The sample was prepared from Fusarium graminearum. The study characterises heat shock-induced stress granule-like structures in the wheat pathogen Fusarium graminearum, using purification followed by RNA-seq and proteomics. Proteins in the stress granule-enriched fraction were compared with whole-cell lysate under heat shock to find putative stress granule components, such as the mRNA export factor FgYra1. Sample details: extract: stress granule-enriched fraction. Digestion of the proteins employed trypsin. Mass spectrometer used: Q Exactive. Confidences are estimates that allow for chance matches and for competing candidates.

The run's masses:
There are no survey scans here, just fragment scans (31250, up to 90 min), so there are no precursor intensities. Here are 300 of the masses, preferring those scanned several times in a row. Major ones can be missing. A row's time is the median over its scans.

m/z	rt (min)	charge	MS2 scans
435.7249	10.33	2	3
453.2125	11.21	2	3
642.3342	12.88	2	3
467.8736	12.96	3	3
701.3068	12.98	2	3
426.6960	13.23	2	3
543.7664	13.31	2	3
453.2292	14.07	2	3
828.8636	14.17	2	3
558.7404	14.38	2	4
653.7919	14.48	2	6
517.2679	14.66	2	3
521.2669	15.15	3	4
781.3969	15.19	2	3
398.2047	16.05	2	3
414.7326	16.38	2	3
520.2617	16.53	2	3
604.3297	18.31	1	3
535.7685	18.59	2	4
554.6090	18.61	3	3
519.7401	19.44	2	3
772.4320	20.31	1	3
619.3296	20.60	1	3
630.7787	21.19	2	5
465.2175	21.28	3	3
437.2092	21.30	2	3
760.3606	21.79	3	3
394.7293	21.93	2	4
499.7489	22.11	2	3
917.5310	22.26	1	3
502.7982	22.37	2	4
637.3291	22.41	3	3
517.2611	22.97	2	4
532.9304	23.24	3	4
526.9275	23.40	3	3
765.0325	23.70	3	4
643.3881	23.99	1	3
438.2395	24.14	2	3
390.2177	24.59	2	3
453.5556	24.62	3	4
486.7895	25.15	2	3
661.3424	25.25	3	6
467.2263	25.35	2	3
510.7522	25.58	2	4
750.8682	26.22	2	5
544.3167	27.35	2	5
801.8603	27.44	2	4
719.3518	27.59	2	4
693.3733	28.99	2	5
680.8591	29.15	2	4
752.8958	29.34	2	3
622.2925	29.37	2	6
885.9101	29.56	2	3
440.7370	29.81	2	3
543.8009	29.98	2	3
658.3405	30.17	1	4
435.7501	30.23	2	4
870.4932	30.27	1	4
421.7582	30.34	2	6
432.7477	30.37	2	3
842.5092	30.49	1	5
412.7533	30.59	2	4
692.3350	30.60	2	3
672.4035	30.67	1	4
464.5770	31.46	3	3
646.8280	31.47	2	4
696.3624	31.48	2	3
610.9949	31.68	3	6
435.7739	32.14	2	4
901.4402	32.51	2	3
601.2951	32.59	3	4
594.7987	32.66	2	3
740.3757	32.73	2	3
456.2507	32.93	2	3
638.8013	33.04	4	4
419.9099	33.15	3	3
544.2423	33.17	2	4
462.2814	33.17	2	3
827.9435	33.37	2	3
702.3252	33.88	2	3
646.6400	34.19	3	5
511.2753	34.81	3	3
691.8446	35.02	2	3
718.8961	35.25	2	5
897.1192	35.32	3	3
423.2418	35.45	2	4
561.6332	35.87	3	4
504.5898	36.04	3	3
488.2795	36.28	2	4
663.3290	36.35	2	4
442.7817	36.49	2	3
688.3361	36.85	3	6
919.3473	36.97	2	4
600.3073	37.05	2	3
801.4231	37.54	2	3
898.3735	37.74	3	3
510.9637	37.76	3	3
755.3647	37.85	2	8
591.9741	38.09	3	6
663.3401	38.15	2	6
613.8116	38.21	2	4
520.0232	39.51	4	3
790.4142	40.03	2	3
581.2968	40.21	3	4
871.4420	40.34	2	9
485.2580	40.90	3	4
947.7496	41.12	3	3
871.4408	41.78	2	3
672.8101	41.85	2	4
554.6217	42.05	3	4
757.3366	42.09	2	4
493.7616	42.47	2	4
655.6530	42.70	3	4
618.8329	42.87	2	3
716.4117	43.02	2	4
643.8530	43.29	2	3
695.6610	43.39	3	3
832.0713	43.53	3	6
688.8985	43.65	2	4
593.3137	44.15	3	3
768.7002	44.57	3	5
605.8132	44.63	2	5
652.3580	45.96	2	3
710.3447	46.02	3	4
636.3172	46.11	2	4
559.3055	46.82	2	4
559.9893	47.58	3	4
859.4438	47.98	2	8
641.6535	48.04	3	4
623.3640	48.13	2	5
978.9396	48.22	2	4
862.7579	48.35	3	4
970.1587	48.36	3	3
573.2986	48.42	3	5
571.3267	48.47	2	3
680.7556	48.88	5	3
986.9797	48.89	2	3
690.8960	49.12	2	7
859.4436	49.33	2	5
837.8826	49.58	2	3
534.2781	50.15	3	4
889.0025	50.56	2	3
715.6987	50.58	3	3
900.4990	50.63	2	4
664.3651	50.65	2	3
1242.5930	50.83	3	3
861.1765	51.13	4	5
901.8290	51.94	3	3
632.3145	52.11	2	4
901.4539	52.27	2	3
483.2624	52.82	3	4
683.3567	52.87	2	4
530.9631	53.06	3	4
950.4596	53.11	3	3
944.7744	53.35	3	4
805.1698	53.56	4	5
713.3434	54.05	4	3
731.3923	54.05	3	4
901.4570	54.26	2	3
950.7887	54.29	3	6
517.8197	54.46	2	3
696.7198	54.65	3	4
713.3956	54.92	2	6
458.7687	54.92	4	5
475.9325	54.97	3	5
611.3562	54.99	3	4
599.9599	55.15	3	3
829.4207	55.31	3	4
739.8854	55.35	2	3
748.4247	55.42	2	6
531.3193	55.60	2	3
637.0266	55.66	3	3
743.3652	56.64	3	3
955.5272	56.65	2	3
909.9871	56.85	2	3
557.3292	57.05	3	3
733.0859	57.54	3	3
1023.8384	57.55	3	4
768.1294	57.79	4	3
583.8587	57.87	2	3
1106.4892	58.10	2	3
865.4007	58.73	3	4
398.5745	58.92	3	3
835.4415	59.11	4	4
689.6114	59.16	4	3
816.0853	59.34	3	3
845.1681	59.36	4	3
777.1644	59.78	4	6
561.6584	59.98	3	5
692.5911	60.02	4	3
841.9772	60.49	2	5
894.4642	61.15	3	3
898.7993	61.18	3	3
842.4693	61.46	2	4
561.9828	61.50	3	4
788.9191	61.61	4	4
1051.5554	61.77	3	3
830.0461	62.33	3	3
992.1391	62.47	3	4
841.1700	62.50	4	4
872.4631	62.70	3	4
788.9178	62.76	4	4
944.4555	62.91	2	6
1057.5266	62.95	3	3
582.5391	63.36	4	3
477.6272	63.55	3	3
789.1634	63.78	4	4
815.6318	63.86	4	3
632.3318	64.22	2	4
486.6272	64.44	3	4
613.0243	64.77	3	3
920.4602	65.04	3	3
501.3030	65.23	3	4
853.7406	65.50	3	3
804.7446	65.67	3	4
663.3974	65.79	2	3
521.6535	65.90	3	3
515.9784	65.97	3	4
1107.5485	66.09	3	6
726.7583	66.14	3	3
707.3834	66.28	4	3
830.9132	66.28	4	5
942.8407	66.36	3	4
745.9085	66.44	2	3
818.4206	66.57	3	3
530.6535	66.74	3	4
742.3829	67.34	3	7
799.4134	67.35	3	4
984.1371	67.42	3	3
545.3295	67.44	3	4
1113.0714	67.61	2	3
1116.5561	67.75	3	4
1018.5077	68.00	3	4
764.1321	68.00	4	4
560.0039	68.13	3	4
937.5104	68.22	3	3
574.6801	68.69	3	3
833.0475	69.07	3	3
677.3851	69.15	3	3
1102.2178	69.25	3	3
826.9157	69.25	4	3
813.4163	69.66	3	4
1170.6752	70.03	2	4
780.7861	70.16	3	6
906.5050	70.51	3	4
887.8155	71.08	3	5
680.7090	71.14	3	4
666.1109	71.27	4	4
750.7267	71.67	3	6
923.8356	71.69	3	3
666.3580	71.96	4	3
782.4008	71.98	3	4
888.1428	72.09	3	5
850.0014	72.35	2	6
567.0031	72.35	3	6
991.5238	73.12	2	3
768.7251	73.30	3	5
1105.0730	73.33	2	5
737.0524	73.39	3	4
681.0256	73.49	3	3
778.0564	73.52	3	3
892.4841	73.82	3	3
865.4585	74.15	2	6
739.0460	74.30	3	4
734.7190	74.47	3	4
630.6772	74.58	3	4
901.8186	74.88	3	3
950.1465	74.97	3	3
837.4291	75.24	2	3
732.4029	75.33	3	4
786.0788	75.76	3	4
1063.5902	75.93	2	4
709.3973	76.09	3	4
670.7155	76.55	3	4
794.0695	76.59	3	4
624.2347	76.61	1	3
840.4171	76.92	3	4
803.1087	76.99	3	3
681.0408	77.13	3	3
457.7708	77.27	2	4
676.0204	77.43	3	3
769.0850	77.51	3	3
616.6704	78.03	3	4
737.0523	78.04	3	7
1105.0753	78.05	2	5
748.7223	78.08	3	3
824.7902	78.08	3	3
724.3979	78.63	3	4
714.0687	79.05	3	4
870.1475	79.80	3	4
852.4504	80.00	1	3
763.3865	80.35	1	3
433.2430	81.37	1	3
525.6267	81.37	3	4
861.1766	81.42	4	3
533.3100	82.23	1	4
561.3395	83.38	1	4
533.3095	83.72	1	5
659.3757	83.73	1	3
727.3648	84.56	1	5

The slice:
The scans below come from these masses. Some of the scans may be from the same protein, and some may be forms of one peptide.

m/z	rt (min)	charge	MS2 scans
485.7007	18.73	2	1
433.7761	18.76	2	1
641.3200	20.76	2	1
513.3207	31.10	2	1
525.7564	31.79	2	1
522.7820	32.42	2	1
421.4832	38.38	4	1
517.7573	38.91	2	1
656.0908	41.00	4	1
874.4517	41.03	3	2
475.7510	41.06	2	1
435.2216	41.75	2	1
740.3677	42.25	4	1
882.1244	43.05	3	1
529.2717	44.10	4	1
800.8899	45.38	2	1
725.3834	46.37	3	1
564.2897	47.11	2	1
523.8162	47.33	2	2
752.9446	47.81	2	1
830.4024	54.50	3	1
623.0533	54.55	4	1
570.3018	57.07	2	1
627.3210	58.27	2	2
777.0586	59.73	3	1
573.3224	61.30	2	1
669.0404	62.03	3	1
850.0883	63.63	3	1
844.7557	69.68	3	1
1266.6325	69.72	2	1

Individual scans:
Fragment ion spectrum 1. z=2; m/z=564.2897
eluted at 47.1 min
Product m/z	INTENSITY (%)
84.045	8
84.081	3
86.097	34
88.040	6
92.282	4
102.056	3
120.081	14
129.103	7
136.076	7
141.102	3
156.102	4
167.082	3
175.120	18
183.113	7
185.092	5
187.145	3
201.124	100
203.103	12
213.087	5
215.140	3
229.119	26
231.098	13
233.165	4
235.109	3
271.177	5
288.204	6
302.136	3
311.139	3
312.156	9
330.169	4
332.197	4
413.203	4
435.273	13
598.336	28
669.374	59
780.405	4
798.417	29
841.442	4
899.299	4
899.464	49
Sequence: DLTEAYFIR
Reliability: 99%
Source protein: Chromosome 1, complete genome (FGRAMPH1_01T06661, A0A0E0RV61, Gibberella zeae)
Explained peaks:
84.045: immonium E-H2O
86.097: immonium L/I
88.040: a1
102.056: immonium E
120.081: immonium F
136.076: immonium Y
175.120: y1
187.145: int(LT-CO)
201.124: a2
203.103: int(TE-CO)
213.087: int(TE-H2O)
215.140: int(LT)
229.119: b2
231.098: int(TE)
235.109: int(AY)
271.177: y2-NH3
288.204: y2
302.136: int(TEA)
311.139: int(YF)
312.156: b3-H2O
330.169: b3
435.273: y3
598.336: y4
669.374: y5
780.405: y6-H2O
798.417: y6
899.464: y7

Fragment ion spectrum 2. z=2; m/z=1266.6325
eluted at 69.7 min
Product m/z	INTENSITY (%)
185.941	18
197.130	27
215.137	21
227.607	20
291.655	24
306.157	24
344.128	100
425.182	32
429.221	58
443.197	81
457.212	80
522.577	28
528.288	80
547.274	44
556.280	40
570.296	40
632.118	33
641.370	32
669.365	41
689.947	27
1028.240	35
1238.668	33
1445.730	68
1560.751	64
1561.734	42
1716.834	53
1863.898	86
Sequence: VPMDIIFGVDGGLAQELTEGDVEK
Reliability: 90%
Source protein: CobW/HypB/UreG nucleotide-binding domain-containing protein (FUG_LOCUS89411, A0A2H3HSX5, Gibberella zeae)
Explained peaks:
197.130: b2
344.128: int(PMD)
425.182: b4-H2O
443.197: b4
457.212: int(PMDI)
528.288: a5
547.274: y5
556.280: b5
570.296: int(PMDII)
641.370: a6
669.365: b6
1445.730: y14
1560.751: y15
1716.834: y17
1863.898: y18

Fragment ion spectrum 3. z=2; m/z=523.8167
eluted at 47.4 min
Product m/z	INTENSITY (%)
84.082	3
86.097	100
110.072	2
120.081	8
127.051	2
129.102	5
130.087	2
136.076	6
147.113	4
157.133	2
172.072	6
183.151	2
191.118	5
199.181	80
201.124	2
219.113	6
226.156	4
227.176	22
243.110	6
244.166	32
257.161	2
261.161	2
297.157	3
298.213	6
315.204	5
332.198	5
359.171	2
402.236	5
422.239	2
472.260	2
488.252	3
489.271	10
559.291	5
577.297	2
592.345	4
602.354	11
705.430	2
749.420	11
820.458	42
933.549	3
Sequence: LIAFLSSAPK
Reliability: 99%
Source protein: CobW/HypB/UreG nucleotide-binding domain-containing protein (FUG_LOCUS89411, A0A2H3HSX5, Gibberella zeae)
Explained peaks:
84.082: immonium K-NH3
86.097: immonium L/I
120.081: immonium F
129.102: y1-H2O
130.087: y1-NH3
147.113: y1
191.118: int(AF-CO)
199.181: a2
201.124: int(LS)
219.113: int(AF)
226.156: y2-H2O
227.176: b2
244.166: y2
261.161: int(FL)
298.213: b3
315.204: y3
332.198: int(IAF)
402.236: y4
489.271: y5
602.354: y6
749.420: y7
820.458: y8
933.549: y9

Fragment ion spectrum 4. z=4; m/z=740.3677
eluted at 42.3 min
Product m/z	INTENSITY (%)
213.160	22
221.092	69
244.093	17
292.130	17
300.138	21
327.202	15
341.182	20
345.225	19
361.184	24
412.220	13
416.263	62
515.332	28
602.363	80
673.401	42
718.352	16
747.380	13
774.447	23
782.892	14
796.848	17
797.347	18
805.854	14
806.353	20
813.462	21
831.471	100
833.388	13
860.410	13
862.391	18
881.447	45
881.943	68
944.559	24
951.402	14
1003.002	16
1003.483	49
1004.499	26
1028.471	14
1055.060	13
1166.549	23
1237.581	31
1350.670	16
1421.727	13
Sequence: YGAPAMMETSPDKPHSGGSIIGTASVAGIR
Reliability: 90%
Source protein: Zinc finger ZPR1-type domain-containing protein (MDCFG202_LOCUS242728, A0A9N8RD34, Gibberella zeae)
Explained peaks:
221.092: b2
292.130: b3
300.138: int(PAM)
341.182: int(PDK)
345.225: y3
416.263: y4
515.332: y5
602.363: y6
673.401: y7
774.447: y8
813.462: y9-H2O
831.471: y9
944.559: y10
Probably co-isolated: IVNEPTAAAIAYGLDKNDGER, charge 3, m/z 739.71; its peaks: b2 213.160, b3 327.202, y3 361.184, y6 718.352, y9 1003.483, y10 1166.549, y11 1237.581, y12 1350.670

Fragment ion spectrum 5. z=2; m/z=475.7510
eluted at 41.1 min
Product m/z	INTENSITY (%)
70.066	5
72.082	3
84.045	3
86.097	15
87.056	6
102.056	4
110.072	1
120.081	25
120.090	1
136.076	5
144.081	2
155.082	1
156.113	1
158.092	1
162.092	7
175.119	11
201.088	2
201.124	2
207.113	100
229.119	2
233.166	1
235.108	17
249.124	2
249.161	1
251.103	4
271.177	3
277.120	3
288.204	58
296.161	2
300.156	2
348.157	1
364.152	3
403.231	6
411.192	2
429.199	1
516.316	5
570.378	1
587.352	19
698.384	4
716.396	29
Sequence: SFEALDIR
Reliability: 99%
Source protein: Chromosome 1, complete genome (FGRAMPH1_01T06661, A0A0E0RV61, Gibberella zeae)
Explained peaks:
84.045: immonium E-H2O
86.097: immonium L/I
102.056: immonium E
120.081: immonium F
158.092: y1-NH3
175.119: y1
201.088: int(EA)
201.124: int(LD-CO)
207.113: a2
229.119: int(LD)
235.108: b2
249.124: int(FE-CO)
271.177: y2-NH3
277.120: int(FE)
288.204: y2
300.156: int(ALD)
348.157: int(FEA)
364.152: b3
403.231: y3
429.199: int(EALD)
516.316: y4
587.352: y5
698.384: y6-H2O
716.396: y6

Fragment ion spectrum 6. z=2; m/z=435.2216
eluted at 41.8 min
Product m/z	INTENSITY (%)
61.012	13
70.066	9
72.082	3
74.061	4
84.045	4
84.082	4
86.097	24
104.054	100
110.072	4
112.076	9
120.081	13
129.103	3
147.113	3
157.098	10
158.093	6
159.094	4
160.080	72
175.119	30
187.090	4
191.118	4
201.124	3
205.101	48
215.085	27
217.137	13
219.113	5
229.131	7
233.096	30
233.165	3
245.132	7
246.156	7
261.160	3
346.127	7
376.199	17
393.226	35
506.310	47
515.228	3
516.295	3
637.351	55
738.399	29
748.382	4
Sequence: MTMIFAR
Reliability: 99%
Source protein: CobW/HypB/UreG nucleotide-binding domain-containing protein (FUG_LOCUS89411, A0A2H3HSX5, Gibberella zeae)
Explained peaks:
74.061: immonium T
86.097: immonium L/I
104.054: immonium M
120.081: immonium F
158.093: y1-NH3
175.119: y1
191.118: int(FA-CO)
205.101: a2
215.085: b2-H2O
217.137: int(MI-CO)
219.113: int(FA)
229.131: y2-NH3
233.096: b2
233.165: int(IF-CO)
245.132: int(MI)
246.156: y2
261.160: int(IF)
346.127: b3-H2O
376.199: y3-NH3
393.226: y3
506.310: y4
637.351: y5
738.399: y6

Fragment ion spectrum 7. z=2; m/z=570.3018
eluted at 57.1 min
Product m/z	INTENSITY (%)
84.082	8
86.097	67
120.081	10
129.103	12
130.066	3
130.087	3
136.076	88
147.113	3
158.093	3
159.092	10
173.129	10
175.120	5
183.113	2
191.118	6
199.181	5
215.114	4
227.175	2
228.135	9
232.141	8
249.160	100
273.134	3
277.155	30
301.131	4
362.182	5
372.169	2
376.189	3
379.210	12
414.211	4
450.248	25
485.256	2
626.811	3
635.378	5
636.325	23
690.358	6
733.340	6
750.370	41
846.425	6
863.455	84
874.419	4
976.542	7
Sequence: YILNWAFGR
Reliability: 99%
Source protein: CobW/HypB/UreG nucleotide-binding domain-containing protein (FUG_LOCUS89411, A0A2H3HSX5, Gibberella zeae)
Explained peaks:
86.097: immonium L/I
120.081: immonium F
136.076: immonium Y
158.093: y1-NH3
159.092: immonium W
175.120: y1
199.181: int(IL-CO)
215.114: y2-NH3
227.175: int(IL)
228.135: int(LN)
232.141: y2
249.160: a2
273.134: int(NW-CO)
277.155: b2
301.131: int(NW)
362.182: y3-NH3
372.169: int(NWA)
379.210: y3
450.248: y4
485.256: int(LNWA)
636.325: y5
690.358: b5
733.340: y6-NH3
750.370: y6
846.425: y7-NH3
863.455: y7
976.542: y8

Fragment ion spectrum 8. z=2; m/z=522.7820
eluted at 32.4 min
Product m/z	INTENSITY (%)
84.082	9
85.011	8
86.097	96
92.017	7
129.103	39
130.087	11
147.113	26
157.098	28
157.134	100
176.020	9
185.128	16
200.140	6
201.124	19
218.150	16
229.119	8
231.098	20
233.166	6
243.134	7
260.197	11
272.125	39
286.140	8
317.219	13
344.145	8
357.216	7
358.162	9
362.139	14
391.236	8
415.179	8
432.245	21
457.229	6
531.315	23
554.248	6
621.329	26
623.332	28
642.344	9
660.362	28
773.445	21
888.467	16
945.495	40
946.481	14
Sequence: VGDLEVDVAK
Reliability: 99%
Source protein: CobW/HypB/UreG nucleotide-binding domain-containing protein (FUG_LOCUS89411, A0A2H3HSX5, Gibberella zeae)
Explained peaks:
84.082: immonium K-NH3
86.097: immonium L/I
129.103: a2
130.087: y1-NH3
147.113: y1
157.098: b2
200.140: y2-H2O
201.124: y2-NH3
218.150: y2
229.119: int(DL)
243.134: int(LE)
272.125: b3
286.140: int(GDL)
317.219: y3
344.145: int(EVD)
358.162: int(DLE)
432.245: y4
457.229: int(DLEV)
531.315: y5
642.344: y6-H2O
660.362: y6
773.445: y7
888.467: y8
945.495: y9

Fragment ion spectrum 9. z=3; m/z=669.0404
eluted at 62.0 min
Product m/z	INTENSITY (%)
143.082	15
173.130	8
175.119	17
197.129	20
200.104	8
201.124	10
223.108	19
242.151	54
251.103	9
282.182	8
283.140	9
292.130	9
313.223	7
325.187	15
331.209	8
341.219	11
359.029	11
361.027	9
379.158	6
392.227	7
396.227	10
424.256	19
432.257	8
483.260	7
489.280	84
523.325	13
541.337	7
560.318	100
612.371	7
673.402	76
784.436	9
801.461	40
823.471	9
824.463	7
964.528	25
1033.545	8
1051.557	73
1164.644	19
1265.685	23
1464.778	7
Sequence: AAVVSLAQTISYQLAGTGVR
Reliability: 99%
Source protein: Zinc finger ZPR1-type domain-containing protein (MDCFG202_LOCUS242728, A0A9N8RD34, Gibberella zeae)
Explained peaks:
143.082: b2
173.130: int(SL-CO)
175.119: y1
200.104: int(AQ)
201.124: int(SL)
223.108: int(SY-CO)
242.151: b3
251.103: int(SY)
292.130: int(YQ)
313.223: a4
331.209: y3
341.219: b4
392.227: y8-H2O++
432.257: y4
489.280: y5
523.325: b6-H2O
541.337: b6
560.318: y6
612.371: b7
673.402: y7
784.436: y8-NH3
801.461: y8
823.471: b9-H2O
964.528: y9
1033.545: y10-H2O
1051.557: y10
1164.644: y11
1265.685: y12
1464.778: y14

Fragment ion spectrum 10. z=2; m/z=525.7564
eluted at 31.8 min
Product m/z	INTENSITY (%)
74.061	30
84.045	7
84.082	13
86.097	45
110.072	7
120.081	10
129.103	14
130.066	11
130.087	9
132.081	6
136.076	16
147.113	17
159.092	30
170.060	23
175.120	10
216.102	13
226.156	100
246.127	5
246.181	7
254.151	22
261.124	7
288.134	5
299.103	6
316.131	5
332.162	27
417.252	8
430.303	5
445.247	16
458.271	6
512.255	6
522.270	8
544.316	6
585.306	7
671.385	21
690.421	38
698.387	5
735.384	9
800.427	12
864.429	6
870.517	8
Sequence: WENVSM(ox)LR
Reliability: 99%
Source protein: CobW/HypB/UreG nucleotide-binding domain-containing protein (FUG_LOCUS89411, A0A2H3HSX5, Gibberella zeae)
Explained peaks:
84.045: immonium E-H2O
86.097: immonium L/I
159.092: immonium W
175.120: y1
288.134: a2
316.131: b2
458.271: y4-CH4SO
522.270: y4
671.385: y6-CH4SO
735.384: y6
800.427: y7-CH4SO
864.429: y7

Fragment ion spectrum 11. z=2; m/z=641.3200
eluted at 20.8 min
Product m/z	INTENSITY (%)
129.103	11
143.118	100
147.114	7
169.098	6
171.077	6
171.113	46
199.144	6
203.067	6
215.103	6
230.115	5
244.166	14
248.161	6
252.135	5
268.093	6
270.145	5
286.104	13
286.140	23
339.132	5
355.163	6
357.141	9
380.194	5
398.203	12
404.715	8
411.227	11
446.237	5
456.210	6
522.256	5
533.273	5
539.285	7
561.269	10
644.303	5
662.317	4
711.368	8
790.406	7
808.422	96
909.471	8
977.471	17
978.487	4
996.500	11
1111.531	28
Sequence: AVDSTPATQYTK
Reliability: 99%
Source protein: Chromosome 1, complete genome (FGRAMPH1_01T06661, A0A0E0RV61, Gibberella zeae)
Explained peaks:
129.103: y1-H2O
143.118: a2
147.114: y1
169.098: int(PA)
171.113: b2
203.067: int(DS)
215.103: int(VD)
230.115: int(TQ)
248.161: y2
252.135: int(TPA-H2O)
270.145: int(TPA)
286.140: b3
355.163: b4-H2O
398.203: int(PATQ)
404.715: y7++
411.227: y3
446.237: y8-H2O++
456.210: b5-H2O
522.256: y4-NH3
539.285: y4
561.269: int(PATQY)
662.317: int(PATQYT)
711.368: y6
790.406: y7-H2O
808.422: y7
909.471: y8
978.487: y9-H2O
996.500: y9
1111.531: y10

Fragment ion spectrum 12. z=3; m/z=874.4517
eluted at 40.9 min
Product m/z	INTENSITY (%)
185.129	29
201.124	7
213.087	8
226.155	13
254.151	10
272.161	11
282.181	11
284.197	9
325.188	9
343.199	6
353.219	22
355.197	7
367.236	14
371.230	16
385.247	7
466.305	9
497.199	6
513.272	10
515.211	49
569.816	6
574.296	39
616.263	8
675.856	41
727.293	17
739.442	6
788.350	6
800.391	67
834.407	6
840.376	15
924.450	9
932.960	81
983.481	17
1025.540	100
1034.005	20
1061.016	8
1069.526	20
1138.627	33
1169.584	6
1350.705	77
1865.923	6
Sequence: ALVSLATTPTNSDPDIPKPEPSASGR
Reliability: 90%
Source protein: CobW/HypB/UreG nucleotide-binding domain-containing protein (FUG_LOCUS89411, A0A2H3HSX5, Gibberella zeae)
Explained peaks:
185.129: b2
201.124: int(SL)
213.087: int(DP)
226.155: int(PK)
254.151: int(SLA-H2O)
272.161: int(SLA)
284.197: b3
353.219: b4-H2O
355.197: int(KPE)
371.230: b4
466.305: b5-H2O
513.272: y10++
515.211: int(PTNSD)
569.816: y11++
574.296: y6
675.856: y13++
739.442: b8-H2O
800.391: y8
924.450: y18-NH3++
932.960: y18++
983.481: y19++
1025.540: y10
1034.005: y20++
1061.016: y21-NH3++
1069.526: y21++
1138.627: y11
1169.584: y23++
1350.705: y13

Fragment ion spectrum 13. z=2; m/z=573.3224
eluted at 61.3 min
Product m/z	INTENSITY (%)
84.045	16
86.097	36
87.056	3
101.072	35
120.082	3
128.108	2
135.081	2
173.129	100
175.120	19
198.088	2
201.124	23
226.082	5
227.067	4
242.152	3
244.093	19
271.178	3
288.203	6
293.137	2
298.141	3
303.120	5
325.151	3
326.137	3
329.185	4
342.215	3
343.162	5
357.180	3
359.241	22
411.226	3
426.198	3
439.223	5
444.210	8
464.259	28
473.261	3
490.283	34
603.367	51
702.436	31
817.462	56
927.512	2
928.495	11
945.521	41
Sequence: SLQDVLMALR
Reliability: 99%
Source protein: Chromosome 1, complete genome (FGRAMPH1_01T06661, A0A0E0RV61, Gibberella zeae)
Explained peaks:
84.045: immonium Q-NH3
86.097: immonium L/I
101.072: immonium Q
173.129: a2
175.120: y1
201.124: b2
242.152: int(LQ)
244.093: int(QD)
271.178: y2-NH3
288.203: y2
329.185: b3
342.215: y3-NH3
343.162: int(QDV)
357.180: int(LQD)
359.241: y3
426.198: b4-H2O
444.210: b4
464.259: y8-H2O++
473.261: y8++
490.283: y4
603.367: y5
702.436: y6
817.462: y7
927.512: y8-H2O
928.495: y8-NH3
945.521: y8

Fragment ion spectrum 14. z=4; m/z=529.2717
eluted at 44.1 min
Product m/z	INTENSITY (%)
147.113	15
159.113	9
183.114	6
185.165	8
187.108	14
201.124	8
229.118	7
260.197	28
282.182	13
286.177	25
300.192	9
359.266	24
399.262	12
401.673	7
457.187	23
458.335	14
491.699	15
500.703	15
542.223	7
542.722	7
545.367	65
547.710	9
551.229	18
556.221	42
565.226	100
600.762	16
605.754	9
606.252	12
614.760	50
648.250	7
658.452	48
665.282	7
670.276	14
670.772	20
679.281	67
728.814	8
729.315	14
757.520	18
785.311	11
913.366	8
Sequence: N(deam)GHSHNHQSEVEVLSVVLK
Reliability: 65%
Not ruled out: NGHSHN(deam)HQSEVEVLSVVLK (prob. 25%)
Too few site-determining ions to place the modification firmly.
Source protein: CobW/HypB/UreG nucleotide-binding domain-containing protein (FUG_LOCUS89411, A0A2H3HSX5, Gibberella zeae)
Explained peaks (top candidate):
147.113: y1
159.113: int(SV-CO)
183.114: int(LS-H2O)
187.108: int(SV)
201.124: int(LS)
229.118: int(EV)
260.197: y2
282.182: int(VLS-H2O)
286.177: int(SVV)
300.192: int(VLS)
359.266: y3
399.262: int(VLSV)
457.187: b8++
458.335: y4
491.699: b9-H2O++
500.703: b9++
545.367: y5
556.221: b10-H2O++
565.226: b10++
605.754: b11-H2O++
606.252: b11-NH3++
614.760: b11++
648.250: b6
658.452: y6
670.276: b12-H2O++
670.772: b12-NH3++
679.281: b12++
728.814: b13++
729.315: b13++ 13C
757.520: y7
785.311: b7
913.366: b8

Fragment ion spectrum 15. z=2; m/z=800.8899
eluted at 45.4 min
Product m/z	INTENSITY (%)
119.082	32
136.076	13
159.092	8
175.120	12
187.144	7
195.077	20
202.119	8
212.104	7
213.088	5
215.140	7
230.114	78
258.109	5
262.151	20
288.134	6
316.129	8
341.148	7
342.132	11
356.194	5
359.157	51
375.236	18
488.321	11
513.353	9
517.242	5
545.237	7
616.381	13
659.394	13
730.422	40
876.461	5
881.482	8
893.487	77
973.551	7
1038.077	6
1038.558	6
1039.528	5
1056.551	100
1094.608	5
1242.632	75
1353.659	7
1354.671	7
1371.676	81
Sequence: TQEWYYNQIISR
Reliability: 99%
Source protein: Chromosome 1, complete genome (FGRAMPH1_01T06661, A0A0E0RV61, Gibberella zeae)
Explained peaks:
136.076: immonium Y
159.092: immonium W
175.120: y1
202.119: a2
212.104: b2-H2O
213.088: b2-NH3
230.114: b2
258.109: int(QE)
262.151: y2
288.134: int(EW-CO)
316.129: int(EW)
341.148: b3-H2O
342.132: b3-NH3
356.194: int(NQI)
359.157: b3
375.236: y3
488.321: y4
517.242: a4
545.237: b4
616.381: y5
730.422: y6
876.461: y7-NH3
893.487: y7
1039.528: y8-NH3
1056.551: y8
1242.632: y9
1353.659: y10-H2O
1354.671: y10-H2O 13C
1371.676: y10

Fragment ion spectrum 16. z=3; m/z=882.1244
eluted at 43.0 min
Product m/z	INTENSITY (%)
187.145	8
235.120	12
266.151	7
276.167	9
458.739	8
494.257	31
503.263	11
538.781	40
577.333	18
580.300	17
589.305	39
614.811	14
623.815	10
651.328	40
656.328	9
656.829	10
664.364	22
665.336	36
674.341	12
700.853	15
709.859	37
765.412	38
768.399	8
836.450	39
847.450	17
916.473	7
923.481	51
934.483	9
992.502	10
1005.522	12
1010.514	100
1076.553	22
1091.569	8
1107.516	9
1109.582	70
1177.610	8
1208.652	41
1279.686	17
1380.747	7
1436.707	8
Sequence: HPPGYVPVSAATSTAVVSSATSSTLTR
Reliability: 99%
Source protein: Chromosome 1, complete genome (FGRAMPH1_01T06661, A0A0E0RV61, Gibberella zeae)
Explained peaks:
235.120: b2
276.167: y2
458.739: b9-H2O++
494.257: b10-H2O++
503.263: b10++
538.781: b11++
577.333: y5
580.300: b12-H2O++
589.305: b12++
623.815: b13-H2O++
651.328: b6
664.364: y6
674.341: b14-H2O++
709.859: b15-H2O++
765.412: y7
768.399: b16++
836.450: y8
847.450: b8
916.473: b9-H2O
923.481: y9
934.483: b9
992.502: y10-H2O
1005.522: b10
1010.514: y10
1076.553: b11
1091.569: y11-H2O
1109.582: y11
1177.610: b12
1208.652: y12
1279.686: y13
1380.747: y14

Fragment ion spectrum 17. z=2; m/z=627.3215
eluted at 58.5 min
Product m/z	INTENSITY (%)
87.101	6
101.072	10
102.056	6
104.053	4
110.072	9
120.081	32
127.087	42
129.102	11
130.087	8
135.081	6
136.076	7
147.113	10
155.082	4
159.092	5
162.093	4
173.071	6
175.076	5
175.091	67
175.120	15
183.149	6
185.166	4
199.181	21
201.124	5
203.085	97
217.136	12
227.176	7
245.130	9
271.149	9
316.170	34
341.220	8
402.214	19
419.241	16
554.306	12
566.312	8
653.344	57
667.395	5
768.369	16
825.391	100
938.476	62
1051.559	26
Sequence: AMLLGDSFPFR
Reliability: 99%
Source protein: Zinc finger ZPR1-type domain-containing protein (MDCFG202_LOCUS242728, A0A9N8RD34, Gibberella zeae)
Explained peaks:
104.053: immonium M
120.081: immonium F
175.091: a2
175.120: y1
199.181: int(LL-CO)
203.085: b2
217.136: int(FP-CO)
227.176: int(LL)
245.130: int(FP)
316.170: b3
402.214: y3-NH3
419.241: y3
566.312: y4
653.344: y5
768.369: y6
825.391: y7
938.476: y8
1051.559: y9

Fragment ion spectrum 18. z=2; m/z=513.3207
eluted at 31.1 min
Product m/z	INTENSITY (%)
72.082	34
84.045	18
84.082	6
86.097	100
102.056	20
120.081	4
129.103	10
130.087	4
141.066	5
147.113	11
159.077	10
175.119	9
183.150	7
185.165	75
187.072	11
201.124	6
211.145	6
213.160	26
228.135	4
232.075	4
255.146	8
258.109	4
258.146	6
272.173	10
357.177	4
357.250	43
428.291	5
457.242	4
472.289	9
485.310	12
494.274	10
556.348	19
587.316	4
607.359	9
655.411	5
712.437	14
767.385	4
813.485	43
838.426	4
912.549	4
Sequence: IVTGVAGAPIK
Reliability: 99%
Source protein: Transmembrane protein (FUG_LOCUS477344, A0A2H3FLE2, Gibberella zeae)
Explained peaks:
72.082: immonium V
84.082: immonium K-NH3
86.097: immonium L/I
129.103: y1-H2O
130.087: y1-NH3
141.066: int(TG-H2O)
147.113: y1
159.077: int(TG)
183.150: int(PI-CO)
185.165: a2
201.124: int(VT)
211.145: int(PI)
213.160: b2
228.135: int(GVA)
258.146: int(VTG)
357.250: y3
428.291: y4
485.310: y5
556.348: y6
655.411: y7
712.437: y8
813.485: y9
912.549: y10
Probably co-isolated: GEAC(cam)ITFAR, charge 2, m/z 512.75; its peaks: y1 175.119, b2 187.072, b3 258.109, y4 494.274, y5 607.359, y6 767.385, y7 838.426

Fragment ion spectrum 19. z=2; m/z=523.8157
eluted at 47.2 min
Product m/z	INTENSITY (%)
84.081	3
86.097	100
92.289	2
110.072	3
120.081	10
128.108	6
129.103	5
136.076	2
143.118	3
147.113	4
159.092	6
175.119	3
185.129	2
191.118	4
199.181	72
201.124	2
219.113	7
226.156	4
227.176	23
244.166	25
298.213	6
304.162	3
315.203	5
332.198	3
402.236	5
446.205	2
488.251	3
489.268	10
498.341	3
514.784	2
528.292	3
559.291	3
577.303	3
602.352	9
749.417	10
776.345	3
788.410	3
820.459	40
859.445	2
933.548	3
The same precursor as scan 3 and at about the same time. The peaks in common include scan 3's y2, y3, y4, y5, y6, y7, y8 and y9.
Sequence: LIAFLSSAPK
Reliability: 99%
Source protein: CobW/HypB/UreG nucleotide-binding domain-containing protein (FUG_LOCUS89411, A0A2H3HSX5, Gibberella zeae)
Explained peaks:
84.081: immonium K-NH3
86.097: immonium L/I
120.081: immonium F
129.103: y1-H2O
147.113: y1
185.129: int(IA)
191.118: int(AF-CO)
199.181: a2
201.124: int(LS)
219.113: int(AF)
226.156: y2-H2O
227.176: b2
244.166: y2
298.213: b3
315.203: y3
332.198: int(IAF)
402.236: y4
489.268: y5
602.352: y6
749.417: y7
820.459: y8
933.548: y9

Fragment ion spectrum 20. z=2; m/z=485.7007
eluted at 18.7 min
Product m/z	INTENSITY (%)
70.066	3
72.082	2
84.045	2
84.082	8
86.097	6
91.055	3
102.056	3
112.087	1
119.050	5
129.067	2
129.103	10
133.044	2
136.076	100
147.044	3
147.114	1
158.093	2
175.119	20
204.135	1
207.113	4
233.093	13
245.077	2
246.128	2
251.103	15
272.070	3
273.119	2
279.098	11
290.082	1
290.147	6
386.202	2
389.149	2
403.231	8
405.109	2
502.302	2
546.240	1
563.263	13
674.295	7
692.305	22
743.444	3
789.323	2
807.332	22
Sequence: YDEC(cam)LDR
Reliability: 99%
Source protein: CobW/HypB/UreG nucleotide-binding domain-containing protein (FUG_LOCUS89411, A0A2H3HSX5, Gibberella zeae)
Explained peaks:
84.045: immonium E-H2O
86.097: immonium L/I
102.056: immonium E
112.087: immonium R-NH3
133.044: immonium C(cam)
136.076: immonium Y
158.093: y1-NH3
175.119: y1
245.077: int(DE)
251.103: a2
272.070: int(EC(cam)-H2O)
273.119: y2-NH3
279.098: b2
290.082: int(EC(cam))
290.147: y2
386.202: y3-NH3
389.149: int(C(cam)LD)
403.231: y3
405.109: int(DEC(cam))
546.240: y4-NH3
563.263: y4
674.295: y5-H2O
692.305: y5
789.323: y6-H2O
807.332: y6

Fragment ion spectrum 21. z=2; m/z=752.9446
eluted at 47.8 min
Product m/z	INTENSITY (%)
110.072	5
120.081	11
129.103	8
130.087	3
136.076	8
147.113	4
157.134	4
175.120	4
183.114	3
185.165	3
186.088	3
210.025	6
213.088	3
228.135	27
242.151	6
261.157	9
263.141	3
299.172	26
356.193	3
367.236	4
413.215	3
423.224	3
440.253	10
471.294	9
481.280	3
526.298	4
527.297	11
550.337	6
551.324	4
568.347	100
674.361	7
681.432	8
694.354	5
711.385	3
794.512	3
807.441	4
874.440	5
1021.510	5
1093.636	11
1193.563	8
Sequence: INAIGNQLLPPINK
Reliability: 99%
Source protein: Zinc finger ZPR1-type domain-containing protein (MDCFG202_LOCUS242728, A0A9N8RD34, Gibberella zeae)
Explained peaks:
129.103: y1-H2O
130.087: y1-NH3
147.113: y1
186.088: int(NA)
228.135: b2
242.151: int(QL)
261.157: y2
299.172: b3
356.193: int(NQL)
413.215: int(IGNQ)
471.294: y4
551.324: y5-NH3
568.347: y5
681.432: y6
694.354: b7-NH3
711.385: b7
794.512: y7
807.441: b8-NH3
1093.636: y10

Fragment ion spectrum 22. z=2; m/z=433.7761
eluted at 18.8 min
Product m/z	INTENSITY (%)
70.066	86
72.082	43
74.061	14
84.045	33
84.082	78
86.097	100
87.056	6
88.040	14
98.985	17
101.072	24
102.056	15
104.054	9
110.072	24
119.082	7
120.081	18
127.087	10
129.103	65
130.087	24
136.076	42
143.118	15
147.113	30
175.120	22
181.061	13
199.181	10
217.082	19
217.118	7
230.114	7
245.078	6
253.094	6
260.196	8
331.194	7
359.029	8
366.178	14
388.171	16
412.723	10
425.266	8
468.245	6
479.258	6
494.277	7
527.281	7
Sequence: KLDHILK
Reliability: 98%
Source protein: Chromosome 1, complete genome (FGRAMPH1_01T06661, A0A0E0RV61, Gibberella zeae)
Explained peaks:
84.082: immonium K-NH3
86.097: immonium L/I
88.040: immonium D
110.072: immonium H
129.103: y1-H2O
130.087: y1-NH3
147.113: y1
260.196: y2
366.178: int(LDH)
425.266: p-NH3++
479.258: int(LDHI)
494.277: b4

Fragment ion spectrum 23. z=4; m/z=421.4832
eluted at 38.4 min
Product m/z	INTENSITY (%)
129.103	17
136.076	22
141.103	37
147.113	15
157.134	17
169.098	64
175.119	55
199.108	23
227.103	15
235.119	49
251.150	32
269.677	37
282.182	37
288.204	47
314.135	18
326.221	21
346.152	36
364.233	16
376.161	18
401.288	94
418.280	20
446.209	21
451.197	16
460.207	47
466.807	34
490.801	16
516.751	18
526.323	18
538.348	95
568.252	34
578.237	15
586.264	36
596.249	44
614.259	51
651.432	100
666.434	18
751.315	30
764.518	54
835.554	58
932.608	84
Sequence: HPESYHPAILHLLR
Reliability: 99%
Source protein: Chromosome 1, complete genome (FGRAMPH1_01T06661, A0A0E0RV61, Gibberella zeae)
Explained peaks:
136.076: immonium Y
141.103: int(PA-CO)
169.098: int(PA)
175.119: y1
199.108: int(PE-CO)
227.103: int(PE)
235.119: b2
251.150: int(LH)
269.677: y4++
282.182: int(PAI)
288.204: y2
314.135: int(PES)
326.221: y5++
346.152: b3-H2O
364.233: int(ILH)
376.161: b6++
401.288: y3
418.280: y7++
451.197: b4
460.207: b8++
466.807: y8++
516.751: b9++
538.348: y4
586.264: a5
596.249: b5-H2O
614.259: b5
651.432: y5
751.315: b6
764.518: y6
835.554: y7
932.608: y8

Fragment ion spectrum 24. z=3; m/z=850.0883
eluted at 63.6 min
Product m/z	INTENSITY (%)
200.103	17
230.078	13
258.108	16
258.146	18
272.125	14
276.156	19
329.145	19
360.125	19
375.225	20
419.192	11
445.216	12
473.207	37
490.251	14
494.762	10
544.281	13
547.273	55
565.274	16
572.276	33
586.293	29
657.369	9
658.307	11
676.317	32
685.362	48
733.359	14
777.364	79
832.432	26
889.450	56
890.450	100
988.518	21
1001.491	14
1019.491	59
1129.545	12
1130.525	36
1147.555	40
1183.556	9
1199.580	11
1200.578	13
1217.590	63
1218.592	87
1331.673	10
Relative to scan 2, the neutral mass is about 15.99 Da heavier. Recurring here: that scan's y5. Shifted by that mass: that scan's b5 to 572.276, b6 to 685.362.
Sequence: VPM(ox)DIIFGVDGGLAQELTEGDVEK
Reliability: 98%
Source protein: CobW/HypB/UreG nucleotide-binding domain-containing protein (FUG_LOCUS89411, A0A2H3HSX5, Gibberella zeae)
Explained peaks:
200.103: int(AQ)
230.078: int(DGG)
258.108: int(QE)
258.146: y2-H2O
272.125: int(GVD)
276.156: y2
329.145: int(AQE)
360.125: int(PM(ox)D)
375.225: y3
419.192: int(FGVD)
473.207: int(PM(ox)DI)
490.251: y4
544.281: a5
547.273: y5
565.274: y10-H2O++
572.276: b5
586.293: int(PM(ox)DII)
657.369: a6
658.307: y6-H2O
676.317: y6
685.362: b6
733.359: int(PM(ox)DIIF)
777.364: y7
832.432: b7
889.450: b8
890.450: y8
988.518: b9
1019.491: y9
1129.545: y10-H2O
1130.525: y10-NH3
1147.555: y10
1199.580: b12-H2O
1200.578: y11-H2O
1217.590: b12
1218.592: y11
1331.673: y12

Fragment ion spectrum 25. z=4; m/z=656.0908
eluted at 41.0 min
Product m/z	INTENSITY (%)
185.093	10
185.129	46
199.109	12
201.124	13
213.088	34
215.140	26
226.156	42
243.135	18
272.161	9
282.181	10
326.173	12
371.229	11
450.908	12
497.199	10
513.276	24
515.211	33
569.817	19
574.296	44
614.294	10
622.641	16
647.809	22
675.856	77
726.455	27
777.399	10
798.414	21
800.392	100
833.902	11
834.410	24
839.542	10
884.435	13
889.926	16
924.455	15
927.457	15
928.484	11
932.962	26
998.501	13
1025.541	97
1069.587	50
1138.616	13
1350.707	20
Same neutral mass as scan 12, at another charge and at about the same time. The peaks in common include scan 12's y8, y10, y10++, y11, y11++, y13, y13++ and y18++.
Sequence: ALVSLATTPTNSDPDIPKPEPSASGR
Reliability: 90%
Source protein: CobW/HypB/UreG nucleotide-binding domain-containing protein (FUG_LOCUS89411, A0A2H3HSX5, Gibberella zeae)
Explained peaks:
185.093: int(PS)
185.129: b2
199.109: int(TP)
201.124: int(SL)
213.088: int(DP)
226.156: int(PK)
272.161: int(SLA)
326.173: int(PDI)
371.229: b4
450.908: y13+++
513.276: y10++
515.211: int(PTNSD)
569.817: y11++
574.296: y6
675.856: y13++
800.392: y8
833.902: y16++
884.435: y17++
924.455: y18-NH3++
928.484: y9
932.962: y18++
1025.541: y10
1069.587: b11
1138.616: y11
1350.707: y13

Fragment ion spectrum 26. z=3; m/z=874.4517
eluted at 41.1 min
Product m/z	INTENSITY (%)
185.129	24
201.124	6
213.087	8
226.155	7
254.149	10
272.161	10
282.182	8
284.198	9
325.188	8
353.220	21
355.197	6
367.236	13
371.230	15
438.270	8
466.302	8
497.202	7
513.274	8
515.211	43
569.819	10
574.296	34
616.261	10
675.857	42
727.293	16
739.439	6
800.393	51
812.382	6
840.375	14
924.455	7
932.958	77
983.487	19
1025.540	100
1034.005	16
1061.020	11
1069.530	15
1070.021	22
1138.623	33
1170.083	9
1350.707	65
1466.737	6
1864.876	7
The same precursor as scan 12 and at about the same time. Shared peaks include that scan's y11, y11++, y13, y13++, y18++, y19++, y20++ and y21++.
Sequence: ALVSLATTPTNSDPDIPKPEPSASGR
Reliability: 90%
Source protein: CobW/HypB/UreG nucleotide-binding domain-containing protein (FUG_LOCUS89411, A0A2H3HSX5, Gibberella zeae)
Explained peaks:
185.129: b2
201.124: int(SL)
213.087: int(DP)
226.155: int(PK)
254.149: int(SLA-H2O)
272.161: int(SLA)
284.198: b3
353.220: b4-H2O
355.197: int(KPE)
371.230: b4
466.302: b5-H2O
513.274: y10++
515.211: int(PTNSD)
569.819: y11++
574.296: y6
675.857: y13++
739.439: b8-H2O
800.393: y8
932.958: y18++
983.487: y19++
1025.540: y10
1034.005: y20++
1061.020: y21-NH3++
1069.530: y21++
1138.623: y11
1350.707: y13

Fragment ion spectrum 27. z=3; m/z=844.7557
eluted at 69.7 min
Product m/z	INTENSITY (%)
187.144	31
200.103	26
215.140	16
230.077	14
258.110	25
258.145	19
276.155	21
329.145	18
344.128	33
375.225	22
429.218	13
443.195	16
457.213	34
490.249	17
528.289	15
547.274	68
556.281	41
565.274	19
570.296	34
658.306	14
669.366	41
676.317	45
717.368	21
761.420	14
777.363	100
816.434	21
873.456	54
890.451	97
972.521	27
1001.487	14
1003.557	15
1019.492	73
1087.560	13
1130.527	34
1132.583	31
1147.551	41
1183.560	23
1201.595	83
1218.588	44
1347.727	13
Same neutral mass as scan 2, in a different charge state and at about the same time. Recurring here: that scan's b4, b5, b6 and y5.
Sequence: VPMDIIFGVDGGLAQELTEGDVEK
Reliability: 99%
Source protein: CobW/HypB/UreG nucleotide-binding domain-containing protein (FUG_LOCUS89411, A0A2H3HSX5, Gibberella zeae)
Explained peaks:
187.144: int(LT-CO)
200.103: int(AQ)
215.140: int(LT)
230.077: int(DGG)
258.110: int(QE)
258.145: y2-H2O
276.155: y2
329.145: int(AQE)
344.128: int(PMD)
375.225: y3
443.195: b4
457.213: int(PMDI)
490.249: y4
528.289: a5
547.274: y5
556.281: b5
565.274: y10-H2O++
570.296: int(PMDII)
658.306: y6-H2O
669.366: b6
676.317: y6
717.368: int(PMDIIF)
777.363: y7
816.434: b7
873.456: b8
890.451: y8
972.521: b9
1001.487: y9-H2O
1019.492: y9
1087.560: b10
1130.527: y10-NH3
1147.551: y10
1201.595: b12
1218.588: y11

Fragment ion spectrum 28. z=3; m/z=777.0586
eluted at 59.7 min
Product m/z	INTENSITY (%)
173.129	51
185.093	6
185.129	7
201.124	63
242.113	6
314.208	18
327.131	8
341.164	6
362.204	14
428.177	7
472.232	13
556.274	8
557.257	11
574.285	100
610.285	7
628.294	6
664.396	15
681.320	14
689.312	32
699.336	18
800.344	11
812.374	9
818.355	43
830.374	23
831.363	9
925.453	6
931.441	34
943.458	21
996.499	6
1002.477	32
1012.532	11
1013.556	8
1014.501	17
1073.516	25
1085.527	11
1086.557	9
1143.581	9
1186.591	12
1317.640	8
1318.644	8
Sequence: SIIPSSGPTTAMLAAIEDPDNTK
Reliability: 99%
Source protein: Chromosome 1, complete genome (FGRAMPH1_01T06661, A0A0E0RV61, Gibberella zeae)
Explained peaks:
173.129: a2
185.093: int(PS)
185.129: int(LA)
201.124: b2
242.113: int(SGP)
314.208: b3
327.131: int(PDN)
362.204: y3
428.177: int(PDNT)
556.274: y5-H2O
557.257: y5-NH3
574.285: y5
689.312: y6
800.344: y7-H2O
818.355: y7
931.441: y8
1002.477: y9
1012.532: b11
1073.516: y10
1143.581: b12
1186.591: y11
1317.640: y12
1318.644: y12 13C

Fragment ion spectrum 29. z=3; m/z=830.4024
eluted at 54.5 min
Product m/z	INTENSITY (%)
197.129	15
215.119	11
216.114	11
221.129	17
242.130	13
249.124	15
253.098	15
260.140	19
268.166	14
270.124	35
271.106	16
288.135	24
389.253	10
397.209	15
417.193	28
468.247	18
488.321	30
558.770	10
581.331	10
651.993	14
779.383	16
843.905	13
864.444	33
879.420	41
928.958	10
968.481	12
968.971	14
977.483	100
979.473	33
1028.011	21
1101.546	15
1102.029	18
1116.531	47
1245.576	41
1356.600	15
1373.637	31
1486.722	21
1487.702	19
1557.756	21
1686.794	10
Sequence: WTFTPVAEALQEHDSSSDVTLR
Reliability: 99%
Source protein: CobW/HypB/UreG nucleotide-binding domain-containing protein (FUG_LOCUS89411, A0A2H3HSX5, Gibberella zeae)
Explained peaks:
197.129: int(PV)
221.129: int(TF-CO)
249.124: int(TF)
260.140: a2
268.166: int(PVA)
270.124: b2-H2O
288.135: b2
389.253: y3
397.209: int(PVAE)
417.193: b3-H2O
468.247: int(PVAEA)
488.321: y4
558.770: y10++
581.331: int(PVAEAL)
779.383: y14++
843.905: y15++
864.444: y8
879.420: y16++
928.958: y17++
968.481: y18-H2O++
968.971: y18-NH3++
977.483: y18++
979.473: y9
1028.011: y19++
1101.546: y20++
1116.531: y10
1245.576: y11
1356.600: y12-NH3
1373.637: y12
1486.722: y13
1557.756: y14
1686.794: y15

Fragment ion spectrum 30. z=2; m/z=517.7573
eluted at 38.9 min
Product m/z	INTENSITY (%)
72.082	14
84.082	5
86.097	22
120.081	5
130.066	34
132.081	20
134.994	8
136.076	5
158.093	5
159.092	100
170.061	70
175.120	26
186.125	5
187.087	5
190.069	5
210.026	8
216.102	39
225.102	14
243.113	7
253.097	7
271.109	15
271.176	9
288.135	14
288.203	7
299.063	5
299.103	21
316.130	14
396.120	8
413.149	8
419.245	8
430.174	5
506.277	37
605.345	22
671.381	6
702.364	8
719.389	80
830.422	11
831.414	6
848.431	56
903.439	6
Compared with scan 10, this peptide measures about 16.00 Da lighter. Recurring here: scan 10's b2 and y1. Moved by the same mass: scan 10's y4 to 506.277, y6 to 719.389, y7 to 848.431.
Sequence: WENVSMLR
Reliability: 99%
Source protein: CobW/HypB/UreG nucleotide-binding domain-containing protein (FUG_LOCUS89411, A0A2H3HSX5, Gibberella zeae)
Explained peaks:
72.082: immonium V
86.097: immonium L/I
158.093: y1-NH3
159.092: immonium W
175.120: y1
271.176: y2-NH3
288.135: a2
288.203: y2
316.130: b2
413.149: b3-NH3
419.245: y3
430.174: b3
506.277: y4
605.345: y5
702.364: y6-NH3
719.389: y6
830.422: y7-H2O
848.431: y7

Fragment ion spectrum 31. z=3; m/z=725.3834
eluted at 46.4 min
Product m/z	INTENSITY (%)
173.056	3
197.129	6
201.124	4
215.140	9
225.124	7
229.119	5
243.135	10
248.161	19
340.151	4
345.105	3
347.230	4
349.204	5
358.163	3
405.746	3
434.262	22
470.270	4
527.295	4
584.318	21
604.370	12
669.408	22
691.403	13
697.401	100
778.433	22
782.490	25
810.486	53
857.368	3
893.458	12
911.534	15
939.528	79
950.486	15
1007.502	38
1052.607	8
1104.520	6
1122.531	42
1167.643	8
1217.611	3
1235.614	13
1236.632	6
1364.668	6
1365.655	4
Sequence: RLEAGGLIELDGGDSSGLSVTK
Reliability: 99%
Source protein: CobW/HypB/UreG nucleotide-binding domain-containing protein (FUG_LOCUS89411, A0A2H3HSX5, Gibberella zeae)
Explained peaks:
173.056: int(DG)
201.124: int(LS)
215.140: int(LE-CO)
225.124: int(LE-H2O)
229.119: int(LD)
243.135: int(LE)
248.161: y2
340.151: int(ELD-H2O)
345.105: int(DGGD)
347.230: y3
349.204: b7++
358.163: int(ELD)
405.746: b8++
434.262: y4
470.270: b4
527.295: b5
584.318: b6
604.370: y6
669.408: a7
691.403: y7
697.401: b7
778.433: y8
782.490: a8
810.486: b8
893.458: y9
911.534: a9
939.528: b9
950.486: y10
1007.502: y11
1052.607: b10
1104.520: y12-H2O
1122.531: y12
1167.643: b11
1217.611: y13-H2O
1235.614: y13
1364.668: y14

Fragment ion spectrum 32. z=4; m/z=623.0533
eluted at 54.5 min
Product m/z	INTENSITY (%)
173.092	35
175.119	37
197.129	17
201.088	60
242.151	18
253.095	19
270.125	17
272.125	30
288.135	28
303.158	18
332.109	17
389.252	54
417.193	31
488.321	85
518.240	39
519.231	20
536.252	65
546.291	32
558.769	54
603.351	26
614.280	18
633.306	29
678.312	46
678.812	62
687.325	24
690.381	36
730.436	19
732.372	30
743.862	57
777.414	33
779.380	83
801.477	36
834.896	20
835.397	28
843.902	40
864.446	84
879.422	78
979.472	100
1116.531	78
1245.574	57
The same neutral mass as scan 29, in a different charge state and at about the same time. The peaks in common include scan 29's y8, y9, y10, y10++, y11, y14++, y15++ and y16++.
Sequence: WTFTPVAEALQEHDSSSDVTLR
Reliability: 99%
Source protein: CobW/HypB/UreG nucleotide-binding domain-containing protein (FUG_LOCUS89411, A0A2H3HSX5, Gibberella zeae)
Explained peaks:
173.092: int(AE-CO)
175.119: y1
197.129: int(PV)
201.088: int(AE)
242.151: int(LQ)
253.095: int(HD)
270.125: b2-H2O
272.125: int(AEA)
288.135: b2
389.252: y3
417.193: b3-H2O
488.321: y4
518.240: b4-H2O
536.252: b4
558.769: y10++
603.351: y5
614.280: y11-H2O++
633.306: b5
678.312: y12-H2O++
678.812: y12-NH3++
687.325: y12++
690.381: y6
732.372: b6
743.862: y13++
777.414: y7
779.380: y14++
834.896: y15-H2O++
835.397: y15-NH3++
843.902: y15++
864.446: y8
879.422: y16++
979.472: y9
1116.531: y10
1245.574: y11

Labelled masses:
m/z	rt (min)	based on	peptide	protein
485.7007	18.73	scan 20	YDEC(cam)LDR	CobW/HypB/UreG nucleotide-binding domain-containing protein (A0A2H3HSX5)
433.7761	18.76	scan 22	KLDHILK	Chromosome 1, complete genome (A0A0E0RV61)
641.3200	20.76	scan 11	AVDSTPATQYTK	Chromosome 1, complete genome (A0A0E0RV61)
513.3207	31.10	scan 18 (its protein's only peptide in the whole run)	IVTGVAGAPIK	Transmembrane protein (A0A2H3FLE2) (rests on one peptide)
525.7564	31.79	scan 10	WENVSM(ox)LR	CobW/HypB/UreG nucleotide-binding domain-containing protein (A0A2H3HSX5)
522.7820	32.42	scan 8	VGDLEVDVAK	CobW/HypB/UreG nucleotide-binding domain-containing protein (A0A2H3HSX5)
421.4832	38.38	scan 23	HPESYHPAILHLLR	Chromosome 1, complete genome (A0A0E0RV61)
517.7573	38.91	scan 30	WENVSMLR	CobW/HypB/UreG nucleotide-binding domain-containing protein (A0A2H3HSX5)
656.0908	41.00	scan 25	ALVSLATTPTNSDPDIPKPEPSASGR	CobW/HypB/UreG nucleotide-binding domain-containing protein (A0A2H3HSX5)
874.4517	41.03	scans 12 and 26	ALVSLATTPTNSDPDIPKPEPSASGR	CobW/HypB/UreG nucleotide-binding domain-containing protein (A0A2H3HSX5)
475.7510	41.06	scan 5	SFEALDIR	Chromosome 1, complete genome (A0A0E0RV61)
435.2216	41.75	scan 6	MTMIFAR	CobW/HypB/UreG nucleotide-binding domain-containing protein (A0A2H3HSX5)
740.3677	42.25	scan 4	YGAPAMMETSPDKPHSGGSIIGTASVAGIR	Zinc finger ZPR1-type domain-containing protein (A0A9N8RD34)
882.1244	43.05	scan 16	HPPGYVPVSAATSTAVVSSATSSTLTR	Chromosome 1, complete genome (A0A0E0RV61)
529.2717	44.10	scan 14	N(deam)GHSHNHQSEVEVLSVVLK (site uncertain)	CobW/HypB/UreG nucleotide-binding domain-containing protein (A0A2H3HSX5)
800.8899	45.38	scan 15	TQEWYYNQIISR	Chromosome 1, complete genome (A0A0E0RV61)
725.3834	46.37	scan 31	RLEAGGLIELDGGDSSGLSVTK	CobW/HypB/UreG nucleotide-binding domain-containing protein (A0A2H3HSX5)
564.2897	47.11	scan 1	DLTEAYFIR	Chromosome 1, complete genome (A0A0E0RV61)
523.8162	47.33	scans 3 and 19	LIAFLSSAPK	CobW/HypB/UreG nucleotide-binding domain-containing protein (A0A2H3HSX5)
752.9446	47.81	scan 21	INAIGNQLLPPINK	Zinc finger ZPR1-type domain-containing protein (A0A9N8RD34)
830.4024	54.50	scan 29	WTFTPVAEALQEHDSSSDVTLR	CobW/HypB/UreG nucleotide-binding domain-containing protein (A0A2H3HSX5)
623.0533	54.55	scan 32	WTFTPVAEALQEHDSSSDVTLR	CobW/HypB/UreG nucleotide-binding domain-containing protein (A0A2H3HSX5)
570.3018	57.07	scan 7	YILNWAFGR	CobW/HypB/UreG nucleotide-binding domain-containing protein (A0A2H3HSX5)
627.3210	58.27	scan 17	AMLLGDSFPFR	Zinc finger ZPR1-type domain-containing protein (A0A9N8RD34)
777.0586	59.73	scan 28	SIIPSSGPTTAMLAAIEDPDNTK	Chromosome 1, complete genome (A0A0E0RV61)
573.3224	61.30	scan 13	SLQDVLMALR	Chromosome 1, complete genome (A0A0E0RV61)
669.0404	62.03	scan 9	AAVVSLAQTISYQLAGTGVR	Zinc finger ZPR1-type domain-containing protein (A0A9N8RD34)
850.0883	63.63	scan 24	VPM(ox)DIIFGVDGGLAQELTEGDVEK	CobW/HypB/UreG nucleotide-binding domain-containing protein (A0A2H3HSX5)
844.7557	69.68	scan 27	VPMDIIFGVDGGLAQELTEGDVEK	CobW/HypB/UreG nucleotide-binding domain-containing protein (A0A2H3HSX5)
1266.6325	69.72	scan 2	VPMDIIFGVDGGLAQELTEGDVEK	CobW/HypB/UreG nucleotide-binding domain-containing protein (A0A2H3HSX5)

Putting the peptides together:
- Scans 1, 5, 11, 13, 15, 16, 22, 23 and 28: 9 peptides of Chromosome 1, complete genome (FGRAMPH1_01T06661, A0A0E0RV61, Gibberella zeae). These scans cover residues 44-55, 72-118, 151-183, 215-228, 258-266 and 275-281 of its 367 residues.
- Scans 2, 3, 6, 7, 8, 10, 12, 14, 19, 20, 24, 25, 26, 27, 29, 30, 31 and 32: 11 peptides of CobW/HypB/UreG nucleotide-binding domain-containing protein (FUG_LOCUS89411, A0A2H3HSX5, Gibberella zeae). These scans cover residues 160-184, 192-215, 229-247, 259-268, 276-339 and 348-369 of its 371 residues.
- Scans 4, 9, 17 and 21: 4 peptides of Zinc finger ZPR1-type domain-containing protein (MDCFG202_LOCUS242728, A0A9N8RD34, Gibberella zeae). These scans cover residues 515-525, 828-841, 977-1006 and 1019-1038 of its 1121 residues.